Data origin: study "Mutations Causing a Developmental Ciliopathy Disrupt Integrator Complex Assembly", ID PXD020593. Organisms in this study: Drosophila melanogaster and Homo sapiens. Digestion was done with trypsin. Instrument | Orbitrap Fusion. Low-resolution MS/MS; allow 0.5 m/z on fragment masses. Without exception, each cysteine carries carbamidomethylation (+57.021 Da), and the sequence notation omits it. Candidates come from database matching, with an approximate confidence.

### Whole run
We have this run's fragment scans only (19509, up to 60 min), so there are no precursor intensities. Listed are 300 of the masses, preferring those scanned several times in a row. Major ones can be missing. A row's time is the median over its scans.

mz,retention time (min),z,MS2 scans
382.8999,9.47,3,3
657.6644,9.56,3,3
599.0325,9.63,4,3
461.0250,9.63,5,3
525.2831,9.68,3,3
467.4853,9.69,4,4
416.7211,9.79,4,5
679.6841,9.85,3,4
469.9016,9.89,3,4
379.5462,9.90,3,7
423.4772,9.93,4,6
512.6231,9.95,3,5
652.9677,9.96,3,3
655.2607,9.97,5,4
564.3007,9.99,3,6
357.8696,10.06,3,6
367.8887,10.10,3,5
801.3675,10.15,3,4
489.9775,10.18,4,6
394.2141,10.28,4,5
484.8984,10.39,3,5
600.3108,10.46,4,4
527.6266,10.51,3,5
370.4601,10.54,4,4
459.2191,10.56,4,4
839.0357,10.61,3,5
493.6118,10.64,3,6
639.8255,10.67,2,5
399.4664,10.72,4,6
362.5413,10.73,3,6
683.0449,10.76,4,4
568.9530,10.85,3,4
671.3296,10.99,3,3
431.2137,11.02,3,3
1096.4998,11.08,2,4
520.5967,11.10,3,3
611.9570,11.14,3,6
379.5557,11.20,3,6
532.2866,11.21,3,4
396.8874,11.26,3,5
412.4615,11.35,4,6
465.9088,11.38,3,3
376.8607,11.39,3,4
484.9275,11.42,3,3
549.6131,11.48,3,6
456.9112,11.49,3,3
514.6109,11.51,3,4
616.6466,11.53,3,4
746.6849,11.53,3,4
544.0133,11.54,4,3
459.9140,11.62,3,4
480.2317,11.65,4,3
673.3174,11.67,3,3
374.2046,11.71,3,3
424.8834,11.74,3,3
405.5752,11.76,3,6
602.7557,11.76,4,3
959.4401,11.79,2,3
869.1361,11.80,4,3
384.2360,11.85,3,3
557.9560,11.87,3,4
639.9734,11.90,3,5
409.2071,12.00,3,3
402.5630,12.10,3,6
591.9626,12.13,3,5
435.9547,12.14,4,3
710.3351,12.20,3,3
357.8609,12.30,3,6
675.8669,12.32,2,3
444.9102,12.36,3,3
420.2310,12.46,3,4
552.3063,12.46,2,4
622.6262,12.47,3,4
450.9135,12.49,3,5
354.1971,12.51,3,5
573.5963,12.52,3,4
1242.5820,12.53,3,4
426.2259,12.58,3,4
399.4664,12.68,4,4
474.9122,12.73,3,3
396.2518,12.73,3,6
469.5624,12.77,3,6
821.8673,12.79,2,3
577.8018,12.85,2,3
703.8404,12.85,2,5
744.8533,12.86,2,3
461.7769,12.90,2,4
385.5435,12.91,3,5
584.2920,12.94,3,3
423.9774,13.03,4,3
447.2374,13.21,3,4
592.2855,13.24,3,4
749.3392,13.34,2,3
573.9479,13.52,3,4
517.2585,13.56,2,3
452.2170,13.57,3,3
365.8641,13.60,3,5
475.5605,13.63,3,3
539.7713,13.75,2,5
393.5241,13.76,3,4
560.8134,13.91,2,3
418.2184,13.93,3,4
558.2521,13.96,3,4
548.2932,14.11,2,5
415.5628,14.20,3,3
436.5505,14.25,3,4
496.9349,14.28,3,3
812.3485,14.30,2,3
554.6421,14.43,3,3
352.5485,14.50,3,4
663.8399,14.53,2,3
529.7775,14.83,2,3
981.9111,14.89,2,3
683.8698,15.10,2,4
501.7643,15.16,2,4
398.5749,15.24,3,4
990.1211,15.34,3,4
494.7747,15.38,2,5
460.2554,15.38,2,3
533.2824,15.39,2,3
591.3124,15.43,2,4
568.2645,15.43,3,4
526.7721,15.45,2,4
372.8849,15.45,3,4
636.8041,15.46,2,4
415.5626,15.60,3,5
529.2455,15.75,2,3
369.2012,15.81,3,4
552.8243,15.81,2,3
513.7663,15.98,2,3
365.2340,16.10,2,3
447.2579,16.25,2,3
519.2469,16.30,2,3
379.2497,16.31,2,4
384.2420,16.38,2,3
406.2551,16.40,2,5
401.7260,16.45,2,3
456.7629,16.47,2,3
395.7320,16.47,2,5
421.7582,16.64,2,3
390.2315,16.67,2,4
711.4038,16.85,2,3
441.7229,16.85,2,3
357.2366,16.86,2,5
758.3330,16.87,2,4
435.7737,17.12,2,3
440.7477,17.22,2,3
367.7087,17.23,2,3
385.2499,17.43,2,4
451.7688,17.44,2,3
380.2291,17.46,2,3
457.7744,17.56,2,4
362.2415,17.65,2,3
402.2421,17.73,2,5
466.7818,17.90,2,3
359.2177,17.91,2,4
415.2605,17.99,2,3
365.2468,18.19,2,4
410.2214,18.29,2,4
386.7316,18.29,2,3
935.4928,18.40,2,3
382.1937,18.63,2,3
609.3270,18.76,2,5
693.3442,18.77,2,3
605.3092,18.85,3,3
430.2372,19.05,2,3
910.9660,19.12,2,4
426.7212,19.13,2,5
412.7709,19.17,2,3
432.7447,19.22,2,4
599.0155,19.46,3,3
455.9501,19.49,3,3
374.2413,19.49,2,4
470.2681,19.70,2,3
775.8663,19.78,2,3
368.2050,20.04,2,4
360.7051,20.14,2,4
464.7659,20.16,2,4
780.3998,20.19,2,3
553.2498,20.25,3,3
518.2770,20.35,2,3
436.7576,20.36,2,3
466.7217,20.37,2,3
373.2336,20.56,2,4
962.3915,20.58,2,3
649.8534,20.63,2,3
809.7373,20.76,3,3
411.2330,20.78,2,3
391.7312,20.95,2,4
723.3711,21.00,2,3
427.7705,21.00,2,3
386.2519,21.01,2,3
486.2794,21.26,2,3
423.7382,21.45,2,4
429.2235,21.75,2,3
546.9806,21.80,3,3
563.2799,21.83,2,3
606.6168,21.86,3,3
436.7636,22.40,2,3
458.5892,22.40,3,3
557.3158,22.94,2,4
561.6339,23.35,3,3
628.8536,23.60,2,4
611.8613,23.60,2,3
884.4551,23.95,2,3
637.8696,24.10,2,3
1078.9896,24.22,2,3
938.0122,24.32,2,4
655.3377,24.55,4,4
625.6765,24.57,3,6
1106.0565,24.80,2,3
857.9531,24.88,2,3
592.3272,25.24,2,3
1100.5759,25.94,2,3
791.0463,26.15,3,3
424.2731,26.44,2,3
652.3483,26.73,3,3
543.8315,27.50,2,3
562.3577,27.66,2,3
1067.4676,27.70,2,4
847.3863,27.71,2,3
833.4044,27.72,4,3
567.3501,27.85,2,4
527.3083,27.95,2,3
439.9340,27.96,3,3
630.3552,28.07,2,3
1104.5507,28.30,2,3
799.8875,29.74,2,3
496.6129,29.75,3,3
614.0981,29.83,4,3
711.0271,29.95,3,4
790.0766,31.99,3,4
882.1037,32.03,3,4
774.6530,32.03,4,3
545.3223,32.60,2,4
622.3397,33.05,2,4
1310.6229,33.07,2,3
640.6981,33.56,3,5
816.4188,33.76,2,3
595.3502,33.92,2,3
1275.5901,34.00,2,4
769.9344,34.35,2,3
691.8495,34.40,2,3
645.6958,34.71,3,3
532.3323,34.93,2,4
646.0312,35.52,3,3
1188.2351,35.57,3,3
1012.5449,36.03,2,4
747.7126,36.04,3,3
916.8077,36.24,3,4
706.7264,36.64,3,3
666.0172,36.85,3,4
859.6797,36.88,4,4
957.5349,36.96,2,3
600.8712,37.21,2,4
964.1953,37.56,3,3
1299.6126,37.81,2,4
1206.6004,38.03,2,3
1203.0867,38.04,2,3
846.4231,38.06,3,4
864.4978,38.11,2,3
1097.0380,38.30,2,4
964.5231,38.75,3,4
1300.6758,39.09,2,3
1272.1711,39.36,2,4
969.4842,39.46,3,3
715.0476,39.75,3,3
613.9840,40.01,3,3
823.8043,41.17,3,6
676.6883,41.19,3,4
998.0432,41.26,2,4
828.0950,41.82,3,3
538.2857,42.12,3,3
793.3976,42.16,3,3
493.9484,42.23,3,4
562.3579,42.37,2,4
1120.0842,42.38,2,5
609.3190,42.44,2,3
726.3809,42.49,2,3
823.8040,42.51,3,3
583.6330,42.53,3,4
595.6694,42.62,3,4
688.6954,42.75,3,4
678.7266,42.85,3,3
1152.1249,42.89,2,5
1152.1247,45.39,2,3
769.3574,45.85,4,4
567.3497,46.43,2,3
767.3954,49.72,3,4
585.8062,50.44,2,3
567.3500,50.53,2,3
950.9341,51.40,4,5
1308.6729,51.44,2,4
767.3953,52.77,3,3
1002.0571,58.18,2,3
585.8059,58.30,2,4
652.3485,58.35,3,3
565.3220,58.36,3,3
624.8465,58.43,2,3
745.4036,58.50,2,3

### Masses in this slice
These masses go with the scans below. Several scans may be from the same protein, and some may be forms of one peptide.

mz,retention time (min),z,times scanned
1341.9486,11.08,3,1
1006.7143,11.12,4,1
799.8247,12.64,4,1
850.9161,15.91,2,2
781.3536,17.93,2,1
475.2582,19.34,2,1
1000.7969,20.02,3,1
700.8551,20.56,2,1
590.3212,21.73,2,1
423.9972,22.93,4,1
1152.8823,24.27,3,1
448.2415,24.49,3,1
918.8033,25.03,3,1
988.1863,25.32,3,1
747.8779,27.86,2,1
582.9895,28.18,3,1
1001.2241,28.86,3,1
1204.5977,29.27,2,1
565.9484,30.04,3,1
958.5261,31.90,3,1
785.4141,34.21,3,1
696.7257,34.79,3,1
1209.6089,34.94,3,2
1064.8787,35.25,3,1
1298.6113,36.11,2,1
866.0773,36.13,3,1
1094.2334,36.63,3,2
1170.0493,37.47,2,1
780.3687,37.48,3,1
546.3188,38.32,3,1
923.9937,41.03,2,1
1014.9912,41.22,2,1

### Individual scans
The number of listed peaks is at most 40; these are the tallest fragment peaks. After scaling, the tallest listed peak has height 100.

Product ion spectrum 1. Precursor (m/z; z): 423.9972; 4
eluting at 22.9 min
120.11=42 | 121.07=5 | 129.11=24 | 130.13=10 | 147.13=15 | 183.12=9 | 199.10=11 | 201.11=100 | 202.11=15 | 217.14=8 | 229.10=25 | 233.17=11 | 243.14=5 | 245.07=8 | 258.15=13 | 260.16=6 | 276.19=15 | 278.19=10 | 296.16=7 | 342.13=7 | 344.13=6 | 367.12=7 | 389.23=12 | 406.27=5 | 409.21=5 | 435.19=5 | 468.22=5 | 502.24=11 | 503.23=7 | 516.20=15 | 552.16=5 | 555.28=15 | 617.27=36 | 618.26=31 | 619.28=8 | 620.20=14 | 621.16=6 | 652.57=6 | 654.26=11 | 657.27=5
Possible peptides:
1. FLKPPLDEVVSAHLK: secure, 99%
Protein: PCI domain-containing protein 2 homolog (PCID2, Q9VTL1, Drosophila melanogaster)
Interpreted peaks:
147.13  y1
260.16  y2
199.10  y3 2+
555.28  y5
278.19  y5 2+
654.26  y6
389.23  b3
406.27  b7 2+
129.11  y1-H2O
233.17  a2
120.11  immonium F

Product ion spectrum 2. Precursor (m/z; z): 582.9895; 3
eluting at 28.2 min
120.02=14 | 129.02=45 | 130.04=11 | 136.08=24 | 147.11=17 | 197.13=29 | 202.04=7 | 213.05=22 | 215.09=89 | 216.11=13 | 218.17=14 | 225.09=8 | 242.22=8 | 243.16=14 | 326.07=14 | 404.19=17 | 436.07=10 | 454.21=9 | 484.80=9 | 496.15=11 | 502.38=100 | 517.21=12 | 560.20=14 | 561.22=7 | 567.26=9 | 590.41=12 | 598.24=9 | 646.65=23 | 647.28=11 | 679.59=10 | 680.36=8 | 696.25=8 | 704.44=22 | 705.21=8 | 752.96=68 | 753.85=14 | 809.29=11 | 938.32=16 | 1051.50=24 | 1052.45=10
Possible peptides:
1. EIPDLKLEEYISVAK: secure, 99%
Protein: REST corepressor (CoRest, Q59E36, Drosophila melanogaster)
Interpreted peaks:
147.11  y1
218.17  y2
404.19  y4
517.21  y5
1051.50  y9
590.41  y10 2+
646.65  y11 2+
704.44  y12 2+
752.96  y13 2+
502.38  y13 3+
243.16  b2
696.25  b6
129.02  y1-H2O
225.09  b2-H2O
215.09  a2
938.32  y8 or b8
136.08  immonium Y
1052.45  y9 isotope

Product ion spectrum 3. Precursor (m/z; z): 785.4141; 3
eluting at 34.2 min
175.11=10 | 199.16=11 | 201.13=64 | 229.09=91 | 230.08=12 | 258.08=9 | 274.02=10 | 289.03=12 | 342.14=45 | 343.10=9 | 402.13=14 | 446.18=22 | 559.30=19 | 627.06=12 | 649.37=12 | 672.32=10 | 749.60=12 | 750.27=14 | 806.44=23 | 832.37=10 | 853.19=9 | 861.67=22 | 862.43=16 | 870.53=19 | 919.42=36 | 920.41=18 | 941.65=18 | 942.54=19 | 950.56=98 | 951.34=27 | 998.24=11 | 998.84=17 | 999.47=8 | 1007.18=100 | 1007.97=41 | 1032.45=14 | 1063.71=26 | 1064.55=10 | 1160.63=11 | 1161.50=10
Possible peptides:
1. DLILCQINSHQISCLISLAR: secure, 99%
Protein: Mediator of RNA polymerase II transcription subunit 17 (MED17, Q9VEC1, Drosophila melanogaster)
Interpreted peaks:
175.11  y1
446.18  y4
559.30  y5
672.32  y6
832.37  y7
919.42  y8
1032.45  y9
1160.63  y10
649.37  y11 2+
750.27  y13 2+
806.44  y14 2+
870.53  y15 2+
950.56  y16 2+
1007.18  y17 2+
1063.71  y18 2+
229.09  b2
342.14  b3
941.65  y16-H2O 2+
201.13  a2
920.41  y8 isotope

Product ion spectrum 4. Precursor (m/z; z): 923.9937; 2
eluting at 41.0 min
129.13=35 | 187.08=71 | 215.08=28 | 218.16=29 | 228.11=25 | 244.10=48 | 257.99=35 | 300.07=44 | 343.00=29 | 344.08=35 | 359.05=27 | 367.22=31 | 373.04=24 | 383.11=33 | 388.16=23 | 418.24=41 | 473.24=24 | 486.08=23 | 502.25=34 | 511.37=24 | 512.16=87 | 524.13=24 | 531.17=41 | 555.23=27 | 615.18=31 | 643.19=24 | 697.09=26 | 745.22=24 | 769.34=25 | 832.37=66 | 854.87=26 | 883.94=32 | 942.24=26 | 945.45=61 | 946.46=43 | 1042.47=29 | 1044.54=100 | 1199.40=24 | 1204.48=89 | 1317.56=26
Possible peptides:
1. DALTEICVLSDVISIAK: secure, 99%
Protein: Mediator of RNA polymerase II transcription subunit 17 (MED17, Q9VEC1, Drosophila melanogaster)
Interpreted peaks:
218.16  y2
418.24  y4
531.17  y5
745.22  y7
832.37  y8
945.45  y9
473.24  y9 2+
1044.54  y10
1204.48  y11
1317.56  y12
187.08  b2
300.07  b3
643.19  b6
129.13  y1-H2O
383.11  b4-H2O
512.16  b5-H2O
1199.40  b11-H2O
373.04  a4
502.25  a5
615.18  a6
946.46  y9 isotope

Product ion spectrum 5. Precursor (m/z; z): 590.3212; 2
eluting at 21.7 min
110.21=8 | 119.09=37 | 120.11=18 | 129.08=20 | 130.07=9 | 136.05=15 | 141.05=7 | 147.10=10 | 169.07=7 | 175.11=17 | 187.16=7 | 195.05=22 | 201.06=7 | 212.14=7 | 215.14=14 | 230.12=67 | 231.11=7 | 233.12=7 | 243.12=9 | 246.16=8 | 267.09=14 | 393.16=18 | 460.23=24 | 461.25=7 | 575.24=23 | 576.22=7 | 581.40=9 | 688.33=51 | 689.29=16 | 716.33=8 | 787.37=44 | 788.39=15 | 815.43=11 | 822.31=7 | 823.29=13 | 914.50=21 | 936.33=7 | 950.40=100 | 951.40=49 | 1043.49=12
Possible peptides:
1. TQYVLDTLAR: secure, 99%
Protein: Mediator of RNA polymerase II transcription subunit 17 (MED17, Q9VEC1, Drosophila melanogaster)
Interpreted peaks:
175.11  y1
246.16  y2
460.23  y4
575.24  y5
688.33  y6
787.37  y7
950.40  y8
230.12  b2
393.16  b3
212.14  b2-H2O
581.40  prec-H2O 2+
136.05  immonium Y
461.25  y4 isotope
576.22  y5 isotope
689.29  y6 isotope
788.39  y7 isotope
951.40  y8 isotope

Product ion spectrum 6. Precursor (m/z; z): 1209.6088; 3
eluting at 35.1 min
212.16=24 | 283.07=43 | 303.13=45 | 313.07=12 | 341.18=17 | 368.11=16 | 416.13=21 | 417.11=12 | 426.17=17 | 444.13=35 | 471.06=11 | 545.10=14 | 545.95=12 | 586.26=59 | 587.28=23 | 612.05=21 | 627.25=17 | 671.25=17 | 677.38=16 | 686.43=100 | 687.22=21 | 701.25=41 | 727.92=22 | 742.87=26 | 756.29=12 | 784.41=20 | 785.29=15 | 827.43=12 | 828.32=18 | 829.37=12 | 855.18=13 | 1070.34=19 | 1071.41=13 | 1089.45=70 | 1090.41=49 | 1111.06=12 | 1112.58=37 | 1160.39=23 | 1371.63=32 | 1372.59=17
Possible peptides:
1. SGAPMPASGATAASILAGGSLDTSALPNAPYQN(+0.98)GILGAR: probable, 85%
Protein: LP18708p (nocte, Q9W2U7, Drosophila melanogaster)
Interpreted peaks:
303.13  y3
416.13  y4
586.26  y6
701.25  y7
829.37  y8
1089.45  y10
545.10  y10 2+
1160.39  y11
1371.63  y13
686.43  y13 2+
742.87  y14 2+
313.07  b4
444.13  b5
612.05  b7
756.29  b9
1070.34  b13
727.92  b17 2+
828.32  b20 2+
671.25  a8
587.28  y6 isotope
1090.41  y10 isotope
1372.59  y13 isotope

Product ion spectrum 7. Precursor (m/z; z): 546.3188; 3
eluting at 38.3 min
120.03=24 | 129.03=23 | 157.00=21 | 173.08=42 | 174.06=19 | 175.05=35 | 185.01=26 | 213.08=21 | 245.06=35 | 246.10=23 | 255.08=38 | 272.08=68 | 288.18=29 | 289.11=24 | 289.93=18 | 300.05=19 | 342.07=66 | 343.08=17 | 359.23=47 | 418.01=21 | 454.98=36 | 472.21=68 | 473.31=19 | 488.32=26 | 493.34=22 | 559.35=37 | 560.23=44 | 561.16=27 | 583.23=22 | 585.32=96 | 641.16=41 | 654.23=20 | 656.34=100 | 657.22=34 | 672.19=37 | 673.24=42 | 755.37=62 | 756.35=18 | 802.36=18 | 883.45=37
Possible peptides:
1. WLPDEIQVALLAIR: secure, 99%
Protein: REST corepressor (CoRest, Q59E36, Drosophila melanogaster)
Interpreted peaks:
175.05  y1
288.18  y2
359.23  y3
472.21  y4
585.32  y5
656.34  y6
755.37  y7
883.45  y8
300.05  b2
641.16  b5
583.23  b10 2+
157.00  y1-H2O
272.08  a2
473.31  y4 isotope
657.22  y6 isotope
756.35  y7 isotope

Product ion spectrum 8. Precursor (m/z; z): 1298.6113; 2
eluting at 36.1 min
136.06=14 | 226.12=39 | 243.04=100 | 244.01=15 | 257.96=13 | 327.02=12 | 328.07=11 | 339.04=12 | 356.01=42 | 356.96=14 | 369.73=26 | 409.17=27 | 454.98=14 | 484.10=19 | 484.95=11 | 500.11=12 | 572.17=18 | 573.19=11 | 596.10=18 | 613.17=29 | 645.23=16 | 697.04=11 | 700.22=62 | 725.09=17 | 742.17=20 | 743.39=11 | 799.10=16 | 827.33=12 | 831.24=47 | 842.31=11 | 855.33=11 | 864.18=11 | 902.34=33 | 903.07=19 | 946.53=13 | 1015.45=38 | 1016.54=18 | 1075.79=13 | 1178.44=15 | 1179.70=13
Possible peptides:
1. NQIQEEINASYQYLAMGAYFSR: secure, 99%
Protein: Ferritin heavy chain (Fer1HCH, Q7KRU8, Drosophila melanogaster)
Interpreted peaks:
409.17  y3
572.17  y4
700.22  y6
831.24  y7
902.34  y8
1015.45  y9
1178.44  y10
243.04  b2
356.01  b3
484.10  b4
613.17  b5
742.17  b6
855.33  b7
339.04  b3-NH3
596.10  b5-NH3
725.09  b6-NH3
827.33  a7
136.06  immonium Y
356.96  b3 isotope
1016.54  y9 isotope

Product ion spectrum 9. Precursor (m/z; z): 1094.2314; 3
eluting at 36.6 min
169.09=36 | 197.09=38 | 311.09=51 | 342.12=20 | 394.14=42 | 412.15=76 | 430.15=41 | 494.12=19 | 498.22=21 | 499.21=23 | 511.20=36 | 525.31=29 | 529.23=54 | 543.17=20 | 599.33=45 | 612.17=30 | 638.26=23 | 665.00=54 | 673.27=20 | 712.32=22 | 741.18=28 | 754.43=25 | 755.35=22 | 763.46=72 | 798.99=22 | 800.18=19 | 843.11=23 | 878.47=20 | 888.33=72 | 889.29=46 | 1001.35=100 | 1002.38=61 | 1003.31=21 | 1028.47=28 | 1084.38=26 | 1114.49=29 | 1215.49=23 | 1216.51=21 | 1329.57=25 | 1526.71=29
Possible peptides:
1. TSLGAVGSGPSTSLLLDAGAPVNTIIFENSTYK: probable, 90%
Protein: LP18708p (nocte, Q9W2U7, Drosophila melanogaster)
Interpreted peaks:
498.22  y4
612.17  y5
741.18  y6
888.33  y7
1001.35  y8
1114.49  y9
1329.57  y11
763.46  y13 2+
798.99  y14 2+
430.15  b5
529.23  b6
673.27  b8
843.11  b19 2+
878.47  b20 2+
394.14  y3-NH3
342.12  b4-NH3
412.15  b5-H2O
511.20  b6-H2O
712.32  b9-H2O or b16-H2O 2+
1084.38  b13-H2O or b24 2+
1215.49  y10 or b14
889.29  y7 isotope
1002.38  y8 isotope

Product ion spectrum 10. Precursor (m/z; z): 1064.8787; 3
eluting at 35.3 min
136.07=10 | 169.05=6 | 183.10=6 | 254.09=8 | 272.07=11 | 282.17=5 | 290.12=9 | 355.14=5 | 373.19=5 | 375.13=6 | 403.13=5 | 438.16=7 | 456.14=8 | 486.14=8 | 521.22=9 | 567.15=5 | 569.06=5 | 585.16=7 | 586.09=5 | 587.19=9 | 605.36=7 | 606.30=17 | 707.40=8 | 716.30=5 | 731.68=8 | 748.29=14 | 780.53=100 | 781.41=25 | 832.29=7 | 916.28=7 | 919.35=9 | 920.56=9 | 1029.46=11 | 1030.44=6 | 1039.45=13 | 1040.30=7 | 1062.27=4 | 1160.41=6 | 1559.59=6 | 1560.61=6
Possible peptides:
1. MSAITTPGTSIEYPAIPPYYPIMLVHMAK: probable, 90%
Protein: LD04521p (Mps1, Q9VEH1, Drosophila melanogaster)
Interpreted peaks:
486.14  y4
585.16  y5
1039.45  y9
731.68  y12 2+
1559.59  y13
780.53  y13 2+
290.12  b3
403.13  b4
605.36  b6
567.15  y5-H2O
272.07  b3-H2O
587.19  b6-H2O
716.30  b14-H2O 2+
375.13  a4
832.29  a9
919.35  a10
136.07  immonium Y
1040.30  y9 isotope
1560.61  y13 isotope

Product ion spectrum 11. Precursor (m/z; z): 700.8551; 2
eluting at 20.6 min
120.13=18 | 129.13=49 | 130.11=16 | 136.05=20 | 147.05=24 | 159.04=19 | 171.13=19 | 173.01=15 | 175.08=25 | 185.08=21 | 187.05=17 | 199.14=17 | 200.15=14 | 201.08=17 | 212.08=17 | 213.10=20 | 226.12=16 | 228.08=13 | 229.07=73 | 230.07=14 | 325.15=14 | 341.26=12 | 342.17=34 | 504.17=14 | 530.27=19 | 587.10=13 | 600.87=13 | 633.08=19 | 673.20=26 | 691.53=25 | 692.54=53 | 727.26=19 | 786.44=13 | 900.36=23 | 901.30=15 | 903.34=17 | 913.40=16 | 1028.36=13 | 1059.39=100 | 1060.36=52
Possible peptides:
1. NNLPTEVEEISR: probable, 90%
Protein: PHD finger protein 12 (PF1, Q9W410, Drosophila melanogaster)
Interpreted peaks:
175.08  y1
504.17  y4
1059.39  y9
530.27  y9 2+
229.07  b2
342.17  b3
212.08  b2-NH3
325.15  b3-NH3
201.08  a2
1060.36  y9 isotope

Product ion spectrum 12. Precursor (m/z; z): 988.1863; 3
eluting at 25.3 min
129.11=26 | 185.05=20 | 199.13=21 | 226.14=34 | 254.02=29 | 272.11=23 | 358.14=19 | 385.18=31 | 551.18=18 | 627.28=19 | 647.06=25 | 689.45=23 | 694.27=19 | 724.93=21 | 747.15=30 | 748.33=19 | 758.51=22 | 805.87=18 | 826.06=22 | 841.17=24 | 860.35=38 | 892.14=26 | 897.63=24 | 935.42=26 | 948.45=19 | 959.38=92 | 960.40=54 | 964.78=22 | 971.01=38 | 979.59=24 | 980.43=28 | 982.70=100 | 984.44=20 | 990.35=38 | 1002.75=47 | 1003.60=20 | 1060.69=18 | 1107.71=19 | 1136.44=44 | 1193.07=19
Possible peptides:
1. GTLIGHNGWVTQIATNPKDPDTIISASR: probable, 90%
Protein: Small ribosomal subunit protein RACK1 (Rack1, O18640, Drosophila melanogaster)
Interpreted peaks:
747.15  y7
959.38  y9
964.78  y18 2+
1193.07  y22 2+
860.35  y24 3+
272.11  b3
385.18  b4
1136.44  b11
689.45  b13 2+
724.93  b14 2+
1002.75  b19 2+
254.02  b3-H2O
551.18  a6
841.17  y23 3+ or y16-H2O 2+
960.40  y9 isotope

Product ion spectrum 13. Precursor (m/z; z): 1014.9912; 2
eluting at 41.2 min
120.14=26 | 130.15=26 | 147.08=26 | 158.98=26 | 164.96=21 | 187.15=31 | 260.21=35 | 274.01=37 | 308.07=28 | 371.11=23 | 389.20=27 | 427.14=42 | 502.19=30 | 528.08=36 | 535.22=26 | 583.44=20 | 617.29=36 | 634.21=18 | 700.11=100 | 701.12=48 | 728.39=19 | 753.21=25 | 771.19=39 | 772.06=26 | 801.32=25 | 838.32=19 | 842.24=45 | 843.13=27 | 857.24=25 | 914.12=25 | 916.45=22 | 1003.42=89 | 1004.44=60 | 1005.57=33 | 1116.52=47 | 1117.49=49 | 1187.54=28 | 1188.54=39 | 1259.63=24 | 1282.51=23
Possible peptides:
1. (-17.03)-QEWTDGAAALSDALDLEIK: secure, 99%
Protein: Ferritin heavy chain (Fer1HCH, Q7KRU8, Drosophila melanogaster)
Interpreted peaks:
147.08  y1
260.21  y2
389.20  y3
502.19  y4
617.29  y5
801.32  y7
916.45  y8
1003.42  y9
1116.52  y10
1187.54  y11
427.14  b3
528.08  b4
700.11  b6
771.19  b7
842.24  b8
371.11  y3-H2O
753.21  b7-H2O
1282.51  b13-NH3
158.98  immonium W
701.12  b6 isotope
843.13  b8 isotope
1004.44  y9 isotope

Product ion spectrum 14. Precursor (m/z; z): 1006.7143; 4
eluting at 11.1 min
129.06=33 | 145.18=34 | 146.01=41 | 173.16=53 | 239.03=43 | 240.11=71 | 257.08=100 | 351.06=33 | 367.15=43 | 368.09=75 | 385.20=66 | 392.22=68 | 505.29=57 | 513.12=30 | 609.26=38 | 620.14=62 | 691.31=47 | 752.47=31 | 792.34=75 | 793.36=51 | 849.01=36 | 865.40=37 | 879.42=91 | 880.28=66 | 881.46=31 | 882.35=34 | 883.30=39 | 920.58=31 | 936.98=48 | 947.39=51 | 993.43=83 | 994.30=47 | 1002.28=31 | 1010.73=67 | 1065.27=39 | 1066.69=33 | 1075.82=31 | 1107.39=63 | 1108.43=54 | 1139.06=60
Possible peptides:
1. TASQQQQQQQQQHSQQQQQQQQQQNNSTADLNMK: probable, 90%
Protein: LP18708p (nocte, Q9W2U7, Drosophila melanogaster)
Interpreted peaks:
392.22  y3
505.29  y4
620.14  y5
691.31  y6
792.34  y7
879.42  y8
993.43  y9
1107.39  y10
1066.69  y18 2+
173.16  b2
1139.06  b19 2+
129.06  y1-H2O
880.28  y8 isotope
994.30  y9 isotope
1108.43  y10 isotope

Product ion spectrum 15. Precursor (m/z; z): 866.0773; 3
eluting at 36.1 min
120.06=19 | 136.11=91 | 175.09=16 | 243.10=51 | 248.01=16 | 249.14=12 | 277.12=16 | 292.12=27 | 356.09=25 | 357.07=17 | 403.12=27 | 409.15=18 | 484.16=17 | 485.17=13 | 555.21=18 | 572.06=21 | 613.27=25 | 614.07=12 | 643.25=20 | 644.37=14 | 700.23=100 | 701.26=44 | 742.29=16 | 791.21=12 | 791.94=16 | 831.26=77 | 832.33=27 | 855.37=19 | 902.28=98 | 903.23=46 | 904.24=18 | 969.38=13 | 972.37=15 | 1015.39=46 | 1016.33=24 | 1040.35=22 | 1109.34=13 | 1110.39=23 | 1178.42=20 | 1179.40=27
The same neutral mass as scan 8, at another charge and at about the same time. Shared peaks include scan 8's b7, y3, y4, y6, y7, y8, y9 and y10.
Possible peptides:
1. NQIQEEINASYQYLAMGAYFSR: secure, 99%
Protein: Ferritin heavy chain (Fer1HCH, Q7KRU8, Drosophila melanogaster)
Interpreted peaks:
175.09  y1
409.15  y3
572.06  y4
643.25  y5
700.23  y6
831.26  y7
902.28  y8
1015.39  y9
1178.42  y10
243.10  b2
356.09  b3
484.16  b4
613.27  b5
742.29  b6
855.37  b7
969.38  b8
1040.35  b9
791.21  b13 2+
1109.34  b10-H2O
1110.39  b10-NH3
120.06  immonium F
136.11  immonium Y
701.26  y6 isotope
832.33  y7 isotope
903.23  y8 isotope
1016.33  y9 isotope

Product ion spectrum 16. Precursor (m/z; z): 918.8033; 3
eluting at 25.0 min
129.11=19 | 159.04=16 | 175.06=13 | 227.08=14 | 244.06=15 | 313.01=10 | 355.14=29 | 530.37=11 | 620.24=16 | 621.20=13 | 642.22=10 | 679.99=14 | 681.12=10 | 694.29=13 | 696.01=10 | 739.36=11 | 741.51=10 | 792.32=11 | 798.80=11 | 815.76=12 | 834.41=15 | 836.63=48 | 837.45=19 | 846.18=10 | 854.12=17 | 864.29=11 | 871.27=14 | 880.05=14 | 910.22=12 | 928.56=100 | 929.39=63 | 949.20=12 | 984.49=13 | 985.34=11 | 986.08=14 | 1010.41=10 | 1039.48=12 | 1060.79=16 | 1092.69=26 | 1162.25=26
Possible peptides:
1. SAVSSPEQLPSPTSPIAAEIGDKPYGR: probable, 90%
Protein: phospholipase A2 (CG6718, Q29R25, Drosophila melanogaster)
Interpreted peaks:
175.06  y1
620.24  y5
792.32  y7
836.63  y16 2+
880.05  y17 2+
928.56  y18 2+
1162.25  y22 2+
159.04  b2
1010.41  b21 2+

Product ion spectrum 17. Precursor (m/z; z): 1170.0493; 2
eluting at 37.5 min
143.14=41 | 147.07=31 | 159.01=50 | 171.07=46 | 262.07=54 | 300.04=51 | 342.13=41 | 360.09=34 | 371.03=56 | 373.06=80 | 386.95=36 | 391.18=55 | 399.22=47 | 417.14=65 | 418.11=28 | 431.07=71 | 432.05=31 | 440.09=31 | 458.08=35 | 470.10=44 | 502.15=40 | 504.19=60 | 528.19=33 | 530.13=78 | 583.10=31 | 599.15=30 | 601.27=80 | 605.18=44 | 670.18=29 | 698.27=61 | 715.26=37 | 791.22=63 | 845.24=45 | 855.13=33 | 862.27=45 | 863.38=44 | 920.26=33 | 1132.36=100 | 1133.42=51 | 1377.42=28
Possible peptides:
1. AVMDLANFTPFPDEWTIEDK: secure, 99%
Protein: REST corepressor (CoRest, Q59E36, Drosophila melanogaster)
Interpreted peaks:
147.07  y1
262.07  y2
391.18  y3
504.19  y4
605.18  y5
791.22  y6
920.26  y7
1132.36  y9
171.07  b2
417.14  b4
530.13  b5
601.27  b6
715.26  b7
862.27  b8
698.27  b7-NH3
845.24  b8-NH3
143.14  a2
159.01  immonium W
1133.42  y9 isotope

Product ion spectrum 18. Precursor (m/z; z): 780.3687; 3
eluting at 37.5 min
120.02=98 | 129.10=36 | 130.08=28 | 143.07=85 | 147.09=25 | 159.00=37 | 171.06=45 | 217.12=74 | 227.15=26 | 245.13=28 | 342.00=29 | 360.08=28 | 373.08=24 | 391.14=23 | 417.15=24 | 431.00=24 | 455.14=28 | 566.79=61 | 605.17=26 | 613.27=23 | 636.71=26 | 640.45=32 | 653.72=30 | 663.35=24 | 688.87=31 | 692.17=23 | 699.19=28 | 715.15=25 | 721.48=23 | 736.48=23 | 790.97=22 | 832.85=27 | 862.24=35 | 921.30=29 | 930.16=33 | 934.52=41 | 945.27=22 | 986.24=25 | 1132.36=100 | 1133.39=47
Same neutral mass as scan 17, in a different charge state and at about the same time. Shared peaks include scan 17's b2, b4, b7, b8, y1, y3, y5 and y9.
Possible peptides:
1. AVMDLANFTPFPDEWTIEDK: secure, 99%
Protein: REST corepressor (CoRest, Q59E36, Drosophila melanogaster)
Interpreted peaks:
147.09  y1
391.14  y3
605.17  y5
1132.36  y9
566.79  y9 2+
640.45  y10 2+
688.87  y11 2+
171.06  b2
417.15  b4
715.15  b7
862.24  b8
129.10  y1-H2O
245.13  y2-NH3
373.08  y3-H2O
945.27  b9-H2O
143.07  a2
120.02  immonium F
159.00  immonium W
1133.39  y9 isotope

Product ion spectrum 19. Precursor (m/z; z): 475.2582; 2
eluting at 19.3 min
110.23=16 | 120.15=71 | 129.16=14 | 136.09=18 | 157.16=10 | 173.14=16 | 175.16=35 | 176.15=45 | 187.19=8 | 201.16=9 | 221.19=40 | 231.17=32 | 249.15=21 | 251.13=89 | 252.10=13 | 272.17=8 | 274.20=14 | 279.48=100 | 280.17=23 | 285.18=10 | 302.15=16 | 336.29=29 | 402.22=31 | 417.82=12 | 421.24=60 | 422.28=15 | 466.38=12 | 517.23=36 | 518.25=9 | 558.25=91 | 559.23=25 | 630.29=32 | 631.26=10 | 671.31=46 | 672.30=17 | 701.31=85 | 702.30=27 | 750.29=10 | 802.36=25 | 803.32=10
Possible peptides:
1. FTALDINR: secure, 99%
Protein: LP18708p (nocte, Q9W2U7, Drosophila melanogaster)
Interpreted peaks:
175.16  y1
402.22  y3
517.23  y4
630.29  y5
701.31  y6
802.36  y7
249.15  b2
157.16  y1-H2O
272.17  y2-NH3
302.15  b3-H2O
221.19  a2
466.38  prec-H2O 2+
518.25  y4 isotope
631.26  y5 isotope
702.30  y6 isotope
803.32  y7 isotope

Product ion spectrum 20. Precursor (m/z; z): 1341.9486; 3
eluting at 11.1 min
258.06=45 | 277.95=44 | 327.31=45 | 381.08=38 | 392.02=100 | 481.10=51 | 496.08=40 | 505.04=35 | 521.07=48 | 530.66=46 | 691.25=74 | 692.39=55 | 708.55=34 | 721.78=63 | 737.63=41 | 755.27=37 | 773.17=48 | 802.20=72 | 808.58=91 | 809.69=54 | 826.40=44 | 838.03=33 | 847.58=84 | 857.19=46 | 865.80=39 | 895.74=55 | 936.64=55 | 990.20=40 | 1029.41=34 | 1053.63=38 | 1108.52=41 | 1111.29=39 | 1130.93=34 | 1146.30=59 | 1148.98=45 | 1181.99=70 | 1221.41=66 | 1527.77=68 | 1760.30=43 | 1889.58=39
Same neutral mass as scan 14, in a different charge state and at about the same time. Shared peaks include that scan's y3, y4 and y6.
Possible peptides:
1. TASQQQQQQQQQHSQQQQQQQQQQNNSTADLNMK: uncertain, 60%
Protein: LP18708p (nocte, Q9W2U7, Drosophila melanogaster), if the peptide is right
Interpreted peaks:
277.95  y2
392.02  y3
505.04  y4
691.25  y6
1130.93  y19 2+
1760.30  b30 2+

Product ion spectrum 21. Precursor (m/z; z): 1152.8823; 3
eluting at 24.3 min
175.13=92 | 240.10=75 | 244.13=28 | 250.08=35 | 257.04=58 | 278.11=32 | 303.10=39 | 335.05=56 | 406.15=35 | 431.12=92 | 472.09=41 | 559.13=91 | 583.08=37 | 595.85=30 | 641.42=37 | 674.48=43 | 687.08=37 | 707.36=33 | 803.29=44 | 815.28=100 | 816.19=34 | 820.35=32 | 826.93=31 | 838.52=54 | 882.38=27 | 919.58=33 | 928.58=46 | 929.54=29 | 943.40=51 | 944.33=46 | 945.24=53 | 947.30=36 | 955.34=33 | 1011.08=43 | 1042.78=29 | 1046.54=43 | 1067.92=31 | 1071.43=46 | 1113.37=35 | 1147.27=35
Possible peptides:
1. NYGAWDLQNQVLQQQQQQSQQQQQQQQR: probable, 90%
Protein: LP18708p (nocte, Q9W2U7, Drosophila melanogaster)
Interpreted peaks:
175.13  y1
303.10  y2
431.12  y3
559.13  y4
815.28  y6
943.40  y7
1071.43  y8
278.11  b2
335.05  b3
406.15  b4
820.35  b7
595.85  b10 2+
803.29  b7-NH3
250.08  a2
816.19  y6 isotope

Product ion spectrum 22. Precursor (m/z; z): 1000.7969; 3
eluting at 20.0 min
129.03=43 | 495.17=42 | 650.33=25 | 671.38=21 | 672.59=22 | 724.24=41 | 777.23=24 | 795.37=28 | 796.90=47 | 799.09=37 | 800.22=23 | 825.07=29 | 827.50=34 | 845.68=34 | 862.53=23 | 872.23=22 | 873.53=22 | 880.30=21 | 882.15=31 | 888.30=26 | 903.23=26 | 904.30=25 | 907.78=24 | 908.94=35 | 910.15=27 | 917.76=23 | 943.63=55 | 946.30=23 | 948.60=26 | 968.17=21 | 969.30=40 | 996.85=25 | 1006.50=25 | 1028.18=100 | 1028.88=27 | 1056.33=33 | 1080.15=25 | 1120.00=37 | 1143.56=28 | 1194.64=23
Possible peptides:
1. GSISSLGSGVTPTGGAGGGGGGVSSSSSAGGDYGQK: probable, 90%
Protein: LP18708p (nocte, Q9W2U7, Drosophila melanogaster)
Interpreted peaks:
495.17  y4
724.24  y7
795.37  y8
882.15  y9
969.30  y10
1056.33  y11
1143.56  y12
872.23  y21 2+
1028.18  y25 2+
946.30  b11
129.03  y1-H2O
650.33  y6-NH3
777.23  y8-H2O
671.38  b8-H2O
799.09  b21-H2O 2+ or y19-H2O 2+

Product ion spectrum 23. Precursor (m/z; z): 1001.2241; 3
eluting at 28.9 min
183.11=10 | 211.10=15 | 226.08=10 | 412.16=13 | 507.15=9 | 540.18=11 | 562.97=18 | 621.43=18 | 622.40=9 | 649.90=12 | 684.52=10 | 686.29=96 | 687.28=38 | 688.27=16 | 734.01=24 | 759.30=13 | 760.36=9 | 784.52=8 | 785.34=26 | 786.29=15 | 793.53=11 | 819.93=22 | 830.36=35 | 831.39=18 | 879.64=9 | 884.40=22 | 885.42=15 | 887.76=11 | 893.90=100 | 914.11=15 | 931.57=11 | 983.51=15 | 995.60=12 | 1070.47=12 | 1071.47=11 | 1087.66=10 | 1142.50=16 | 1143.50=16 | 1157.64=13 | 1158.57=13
Possible peptides:
1. LPLPPGLAAPGSAVGSVTATSSSVVVPGAADKK: probable, 90%
Protein: LP18708p (nocte, Q9W2U7, Drosophila melanogaster)
Interpreted peaks:
686.29  y7
785.34  y8
884.40  y9
983.51  y10
1070.47  y11
893.90  y30 3+
211.10  b2
830.36  b9
1142.50  b13
621.43  b14 2+
793.53  b18 2+
879.64  b20 2+
684.52  b16-H2O 2+
734.01  b17-H2O 2+
784.52  b18-H2O 2+
819.93  b19-H2O 2+
914.11  b21-H2O 2+
183.11  a2
759.30  b8 or y16 2+
1157.64  y12 or y26 2+
687.28  y7 isotope
786.29  y8 isotope
831.39  b9 isotope
885.42  y9 isotope

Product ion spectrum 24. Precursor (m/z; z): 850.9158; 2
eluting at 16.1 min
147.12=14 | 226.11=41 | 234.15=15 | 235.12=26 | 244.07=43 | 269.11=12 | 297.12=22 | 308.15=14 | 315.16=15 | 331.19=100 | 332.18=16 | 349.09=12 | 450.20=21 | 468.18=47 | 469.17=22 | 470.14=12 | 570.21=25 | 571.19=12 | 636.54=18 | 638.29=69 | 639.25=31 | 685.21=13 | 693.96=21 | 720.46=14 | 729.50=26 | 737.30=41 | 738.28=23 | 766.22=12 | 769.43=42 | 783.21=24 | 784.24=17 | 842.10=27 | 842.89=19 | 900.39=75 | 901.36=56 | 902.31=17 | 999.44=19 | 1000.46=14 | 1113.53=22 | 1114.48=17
Possible peptides: not identified

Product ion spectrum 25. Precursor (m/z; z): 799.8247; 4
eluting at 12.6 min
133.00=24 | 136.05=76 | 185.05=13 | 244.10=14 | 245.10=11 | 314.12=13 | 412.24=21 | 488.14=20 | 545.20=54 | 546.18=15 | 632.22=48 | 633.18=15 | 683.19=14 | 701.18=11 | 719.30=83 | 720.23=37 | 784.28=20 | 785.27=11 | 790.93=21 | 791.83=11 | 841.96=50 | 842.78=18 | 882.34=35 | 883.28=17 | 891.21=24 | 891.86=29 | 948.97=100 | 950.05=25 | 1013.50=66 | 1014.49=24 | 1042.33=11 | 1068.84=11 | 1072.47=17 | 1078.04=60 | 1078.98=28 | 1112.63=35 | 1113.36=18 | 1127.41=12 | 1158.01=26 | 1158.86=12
Possible peptides:
1. RYYGSGGEQSEHSEDVDEECYSSGGGGAAR: probable, 90%
Protein: LP18708p (nocte, Q9W2U7, Drosophila melanogaster)
Interpreted peaks:
488.14  y6
545.20  y7
632.22  y8
719.30  y9
882.34  y10
1042.33  y11
314.12  b5 2+
784.28  b14 2+
841.96  b15 2+
891.86  b16 2+
948.97  b17 2+
1013.50  b18 2+
1078.04  b19 2+
1158.01  b20 2+
701.18  y9-H2O
1068.84  b19-H2O 2+
136.05  immonium Y
546.18  y7 isotope
633.18  y8 isotope
720.23  y9 isotope
883.28  y10 isotope

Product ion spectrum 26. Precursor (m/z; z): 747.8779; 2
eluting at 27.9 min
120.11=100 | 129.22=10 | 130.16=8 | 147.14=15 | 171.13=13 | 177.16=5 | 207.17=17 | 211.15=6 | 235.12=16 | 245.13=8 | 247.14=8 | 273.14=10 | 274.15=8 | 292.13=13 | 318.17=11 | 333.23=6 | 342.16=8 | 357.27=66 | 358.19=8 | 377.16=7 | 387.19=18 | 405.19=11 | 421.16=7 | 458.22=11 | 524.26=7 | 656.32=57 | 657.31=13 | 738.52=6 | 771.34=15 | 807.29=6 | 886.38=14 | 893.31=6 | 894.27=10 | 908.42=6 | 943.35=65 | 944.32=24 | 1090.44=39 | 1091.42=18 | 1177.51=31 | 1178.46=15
Possible peptides:
1. LGFSFGDDPTTPLK: secure, 99%
Protein: LP18708p (nocte, Q9W2U7, Drosophila melanogaster)
Interpreted peaks:
147.14  y1
357.27  y3
458.22  y4
656.32  y6
771.34  y7
886.38  y8
943.35  y9
1090.44  y10
1177.51  y11
171.13  b2
318.17  b3
405.19  b4
387.19  b4-H2O
377.16  a4
524.26  a5
908.42  a9
120.11  immonium F
358.19  y3 isotope
657.31  y6 isotope
944.32  y9 isotope
1091.42  y10 isotope
1178.46  y11 isotope

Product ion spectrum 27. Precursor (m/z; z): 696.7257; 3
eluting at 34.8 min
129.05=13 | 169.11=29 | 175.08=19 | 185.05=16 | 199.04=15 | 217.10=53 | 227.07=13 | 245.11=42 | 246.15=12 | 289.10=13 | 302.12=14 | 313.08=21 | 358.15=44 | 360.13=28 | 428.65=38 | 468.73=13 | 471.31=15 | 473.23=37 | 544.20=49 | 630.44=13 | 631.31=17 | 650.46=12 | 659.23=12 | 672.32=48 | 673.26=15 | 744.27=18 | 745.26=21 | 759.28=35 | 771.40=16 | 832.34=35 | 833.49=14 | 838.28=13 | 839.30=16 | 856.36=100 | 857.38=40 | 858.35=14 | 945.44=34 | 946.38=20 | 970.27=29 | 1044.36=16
Against scan 4, the neutral mass is about 241.18 Da heavier. Recurring here: that scan's y7, y8, y9 and y9 2+.
Possible peptides:
1. LKDALTEICVLSDVISIAK: probable, 90%
Protein: Mediator of RNA polymerase II transcription subunit 17 (MED17, Q9VEC1, Drosophila melanogaster)
Interpreted peaks:
630.44  y6
745.26  y7
832.34  y8
945.44  y9
473.23  y9 2+
771.40  b7
672.32  b12 2+
129.05  y1-H2O
313.08  y3-H2O
650.46  y12-H2O 2+
659.23  y12 2+ or y18 3+
1044.36  b9 or y10
833.49  y8 isotope
946.38  y9 isotope

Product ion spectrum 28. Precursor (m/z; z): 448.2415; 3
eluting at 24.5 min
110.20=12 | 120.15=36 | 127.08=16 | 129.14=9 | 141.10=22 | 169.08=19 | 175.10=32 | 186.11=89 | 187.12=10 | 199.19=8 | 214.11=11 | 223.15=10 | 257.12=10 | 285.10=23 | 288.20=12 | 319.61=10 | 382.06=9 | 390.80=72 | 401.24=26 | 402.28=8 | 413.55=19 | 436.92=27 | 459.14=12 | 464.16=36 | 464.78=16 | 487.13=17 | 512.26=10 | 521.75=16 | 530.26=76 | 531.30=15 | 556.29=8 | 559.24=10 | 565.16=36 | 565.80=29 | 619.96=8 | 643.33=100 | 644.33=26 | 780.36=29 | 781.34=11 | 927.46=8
Possible peptides:
1. NVSDFHIELLR: secure, 99%
Protein: Mediator of RNA polymerase II transcription subunit 17 (MED17, Q9VEC1, Drosophila melanogaster)
Interpreted peaks:
175.10  y1
288.20  y2
401.24  y3
530.26  y4
643.33  y5
780.36  y6
390.80  y6 2+
927.46  y7
464.16  y7 2+
521.75  y8 2+
565.16  y9 2+
214.11  b2
512.26  y4-H2O
556.29  y9-H2O 2+
186.11  a2
120.15  immonium F
402.28  y3 isotope
531.30  y4 isotope
644.33  y5 isotope
781.34  y6 isotope

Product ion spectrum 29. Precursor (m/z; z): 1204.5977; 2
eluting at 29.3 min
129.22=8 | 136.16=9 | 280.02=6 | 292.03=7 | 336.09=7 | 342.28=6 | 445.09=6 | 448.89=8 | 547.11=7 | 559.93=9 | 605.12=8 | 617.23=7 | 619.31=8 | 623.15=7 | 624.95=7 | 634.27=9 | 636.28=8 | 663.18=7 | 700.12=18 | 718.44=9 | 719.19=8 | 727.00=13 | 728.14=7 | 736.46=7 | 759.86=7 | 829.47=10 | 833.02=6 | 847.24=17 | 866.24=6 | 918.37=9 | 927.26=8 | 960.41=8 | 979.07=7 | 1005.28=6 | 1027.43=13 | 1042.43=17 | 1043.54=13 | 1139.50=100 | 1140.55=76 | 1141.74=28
Possible peptides:
1. EIGYDGTELYQPPPTLSESLAK: probable, 90%
Protein: Mediator of RNA polymerase II transcription subunit 17 (MED17, Q9VEC1, Drosophila melanogaster)
Interpreted peaks:
547.11  y5
634.27  y6
1042.43  y10
1139.50  y11
445.09  b4-H2O
847.24  b8-H2O
960.41  b9-H2O
136.16  immonium Y
1043.54  y10 isotope
1140.55  y11 isotope

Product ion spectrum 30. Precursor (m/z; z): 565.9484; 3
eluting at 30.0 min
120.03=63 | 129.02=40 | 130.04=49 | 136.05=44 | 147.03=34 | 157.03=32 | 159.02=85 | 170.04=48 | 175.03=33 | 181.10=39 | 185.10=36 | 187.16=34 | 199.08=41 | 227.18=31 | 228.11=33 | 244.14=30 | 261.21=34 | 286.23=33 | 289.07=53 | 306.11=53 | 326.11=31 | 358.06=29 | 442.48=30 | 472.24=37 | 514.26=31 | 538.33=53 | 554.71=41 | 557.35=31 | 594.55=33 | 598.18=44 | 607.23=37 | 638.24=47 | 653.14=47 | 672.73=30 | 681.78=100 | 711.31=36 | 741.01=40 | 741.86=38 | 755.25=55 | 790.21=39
Possible peptides:
1. WFSSLGLDHSIFMR: secure, 99%
Protein: PHD finger protein 12 (PF1, Q9W410, Drosophila melanogaster)
Interpreted peaks:
175.03  y1
306.11  y2
653.14  y5
790.21  y6
538.33  y9 2+
594.55  y10 2+
638.24  y11 2+
681.78  y12 2+
755.25  y13 2+
120.03  immonium F
159.02  immonium W

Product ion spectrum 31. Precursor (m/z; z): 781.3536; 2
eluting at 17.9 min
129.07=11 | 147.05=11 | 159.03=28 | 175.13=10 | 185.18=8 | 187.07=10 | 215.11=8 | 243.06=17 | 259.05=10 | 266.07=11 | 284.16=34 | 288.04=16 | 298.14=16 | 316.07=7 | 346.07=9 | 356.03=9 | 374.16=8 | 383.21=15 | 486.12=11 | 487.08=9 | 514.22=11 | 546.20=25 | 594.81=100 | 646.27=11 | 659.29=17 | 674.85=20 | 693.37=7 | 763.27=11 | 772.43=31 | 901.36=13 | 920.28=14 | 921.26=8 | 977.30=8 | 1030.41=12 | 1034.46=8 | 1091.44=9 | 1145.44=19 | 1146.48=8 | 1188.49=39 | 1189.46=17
Possible peptides:
1. MGGGAPGGGPGGAGMFQR: probable, 90%
Protein: RNA helicase (DmRH5, Q8MZI3, Drosophila melanogaster)
Interpreted peaks:
175.13  y1
920.28  y9
977.30  y10
1034.46  y11
1091.44  y12
546.20  y12 2+
1188.49  y13
594.81  y13 2+
659.29  y15 2+
374.16  b5
356.03  b5-H2O
346.07  a5
772.43  prec-H2O 2+
921.26  y9 isotope
1189.46  y13 isotope

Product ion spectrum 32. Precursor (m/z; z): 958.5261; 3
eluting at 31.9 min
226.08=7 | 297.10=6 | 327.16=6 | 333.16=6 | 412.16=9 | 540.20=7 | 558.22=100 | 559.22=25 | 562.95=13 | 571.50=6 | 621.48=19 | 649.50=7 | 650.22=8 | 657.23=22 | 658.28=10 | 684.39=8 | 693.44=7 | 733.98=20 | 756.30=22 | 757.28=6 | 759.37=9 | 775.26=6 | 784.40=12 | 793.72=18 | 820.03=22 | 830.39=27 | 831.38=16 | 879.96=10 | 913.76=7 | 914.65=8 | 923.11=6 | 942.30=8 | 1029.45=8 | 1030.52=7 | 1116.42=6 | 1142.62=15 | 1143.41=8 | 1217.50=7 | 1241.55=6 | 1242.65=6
Against scan 23, this peptide measures about 128.09 Da lighter. Shared peaks include that scan's b9, b13, b14 2+, b18 2+ and b20 2+. Moved by the same mass: that scan's y7 to 558.22 (y6 here), y8 to 657.23 (y7 here), y9 to 756.30 (y8 here), y11 to 942.30 (y10 here).
Possible peptides:
1. LPLPPGLAAPGSAVGSVTATSSSVVVPGAADK: probable, 90%
Protein: LP18708p (nocte, Q9W2U7, Drosophila melanogaster)
Interpreted peaks:
333.16  y3
558.22  y6
657.23  y7
756.30  y8
942.30  y10
1029.45  y11
1116.42  y12
1217.50  y13
759.37  b8
830.39  b9
1142.62  b13
1241.55  b14
621.48  b14 2+
693.44  b16 2+
793.72  b18 2+
879.96  b20 2+
923.11  b21 2+
540.20  y6-H2O
684.39  b16-H2O 2+
733.98  b17-H2O 2+
784.40  b18-H2O 2+
820.03  b19-H2O 2+
559.22  y6 isotope
658.28  y7 isotope
757.28  y8 isotope
831.38  b9 isotope
1242.65  b14 isotope

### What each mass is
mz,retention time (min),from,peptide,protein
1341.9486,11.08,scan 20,TASQQQQQQQQQHSQQQQQQQQQQNNSTADLNMK (uncertain),"nocte, if the peptide is right"
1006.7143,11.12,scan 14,TASQQQQQQQQQHSQQQQQQQQQQNNSTADLNMK,nocte
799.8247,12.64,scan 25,RYYGSGGEQSEHSEDVDEECYSSGGGGAAR,nocte
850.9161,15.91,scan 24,unassigned,-
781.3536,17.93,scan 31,MGGGAPGGGPGGAGMFQR,DmRH5
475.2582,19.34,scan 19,FTALDINR,nocte
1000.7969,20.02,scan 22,GSISSLGSGVTPTGGAGGGGGGVSSSSSAGGDYGQK,nocte
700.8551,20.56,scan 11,NNLPTEVEEISR,PF1
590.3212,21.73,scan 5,TQYVLDTLAR,MED17
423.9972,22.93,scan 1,FLKPPLDEVVSAHLK,PCID2
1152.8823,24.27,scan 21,NYGAWDLQNQVLQQQQQQSQQQQQQQQR,nocte
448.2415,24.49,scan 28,NVSDFHIELLR,MED17
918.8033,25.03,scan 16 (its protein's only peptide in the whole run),SAVSSPEQLPSPTSPIAAEIGDKPYGR,phospholipase A2 (Q29R25) (rests on one peptide)
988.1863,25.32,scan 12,GTLIGHNGWVTQIATNPKDPDTIISASR,Rack1
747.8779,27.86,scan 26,LGFSFGDDPTTPLK,nocte
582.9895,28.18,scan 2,EIPDLKLEEYISVAK,CoRest
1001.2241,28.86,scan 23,LPLPPGLAAPGSAVGSVTATSSSVVVPGAADKK,nocte
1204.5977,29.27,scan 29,EIGYDGTELYQPPPTLSESLAK,MED17
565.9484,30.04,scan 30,WFSSLGLDHSIFMR,PF1
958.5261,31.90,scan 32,LPLPPGLAAPGSAVGSVTATSSSVVVPGAADK,nocte
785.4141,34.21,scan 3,DLILCQINSHQISCLISLAR,MED17
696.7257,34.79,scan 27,LKDALTEICVLSDVISIAK,MED17
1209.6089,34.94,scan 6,SGAPMPASGATAASILAGGSLDTSALPNAPYQN(+0.98)GILGAR,nocte
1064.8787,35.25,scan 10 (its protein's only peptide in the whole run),MSAITTPGTSIEYPAIPPYYPIMLVHMAK,Mps1 (rests on one peptide)
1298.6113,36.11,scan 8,NQIQEEINASYQYLAMGAYFSR,Fer1HCH
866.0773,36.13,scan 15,NQIQEEINASYQYLAMGAYFSR,Fer1HCH
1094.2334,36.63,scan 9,TSLGAVGSGPSTSLLLDAGAPVNTIIFENSTYK,nocte
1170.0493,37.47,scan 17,AVMDLANFTPFPDEWTIEDK,CoRest
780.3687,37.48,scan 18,AVMDLANFTPFPDEWTIEDK,CoRest
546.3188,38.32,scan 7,WLPDEIQVALLAIR,CoRest
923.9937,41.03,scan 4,DALTEICVLSDVISIAK,MED17
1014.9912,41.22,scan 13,(-17.03)-QEWTDGAAALSDALDLEIK,Fer1HCH

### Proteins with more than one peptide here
- Scans 2, 7, 17 and 18: 3 peptides of REST corepressor (CoRest, Q59E36, Drosophila melanogaster). These scans cover residues 129-143, 167-186 and 307-320 of its 590 residues.
- Scans 3, 4, 5, 27, 28 and 29: 6 peptides of Mediator of RNA polymerase II transcription subunit 17 (MED17, Q9VEC1, Drosophila melanogaster). These scans cover residues 19-40, 89-107, 162-172, 436-445 and 514-533 of its 642 residues.
- Scans 6, 9, 14, 19, 21, 22, 23, 25, 26 and 32: 10 peptides of LP18708p (nocte, Q9W2U7, Drosophila melanogaster). These scans cover residues 17-24, 436-474, 774-809, 1128-1157, 1307-1339, 1364-1396, 1452-1465, 1473-1506 and 2102-2129 of its 2309 residues. Scan 20 may belong here too.
- Scans 8, 13 and 15: 2 peptides of Ferritin heavy chain (Fer1HCH, Q7KRU8, Drosophila melanogaster). These scans cover residues 47-68 and 120-138 of its 205 residues.
- Scans 11 and 30: 2 peptides of PHD finger protein 12 (PF1, Q9W410, Drosophila melanogaster). These scans cover residues 397-408 and 685-698 of its 878 residues.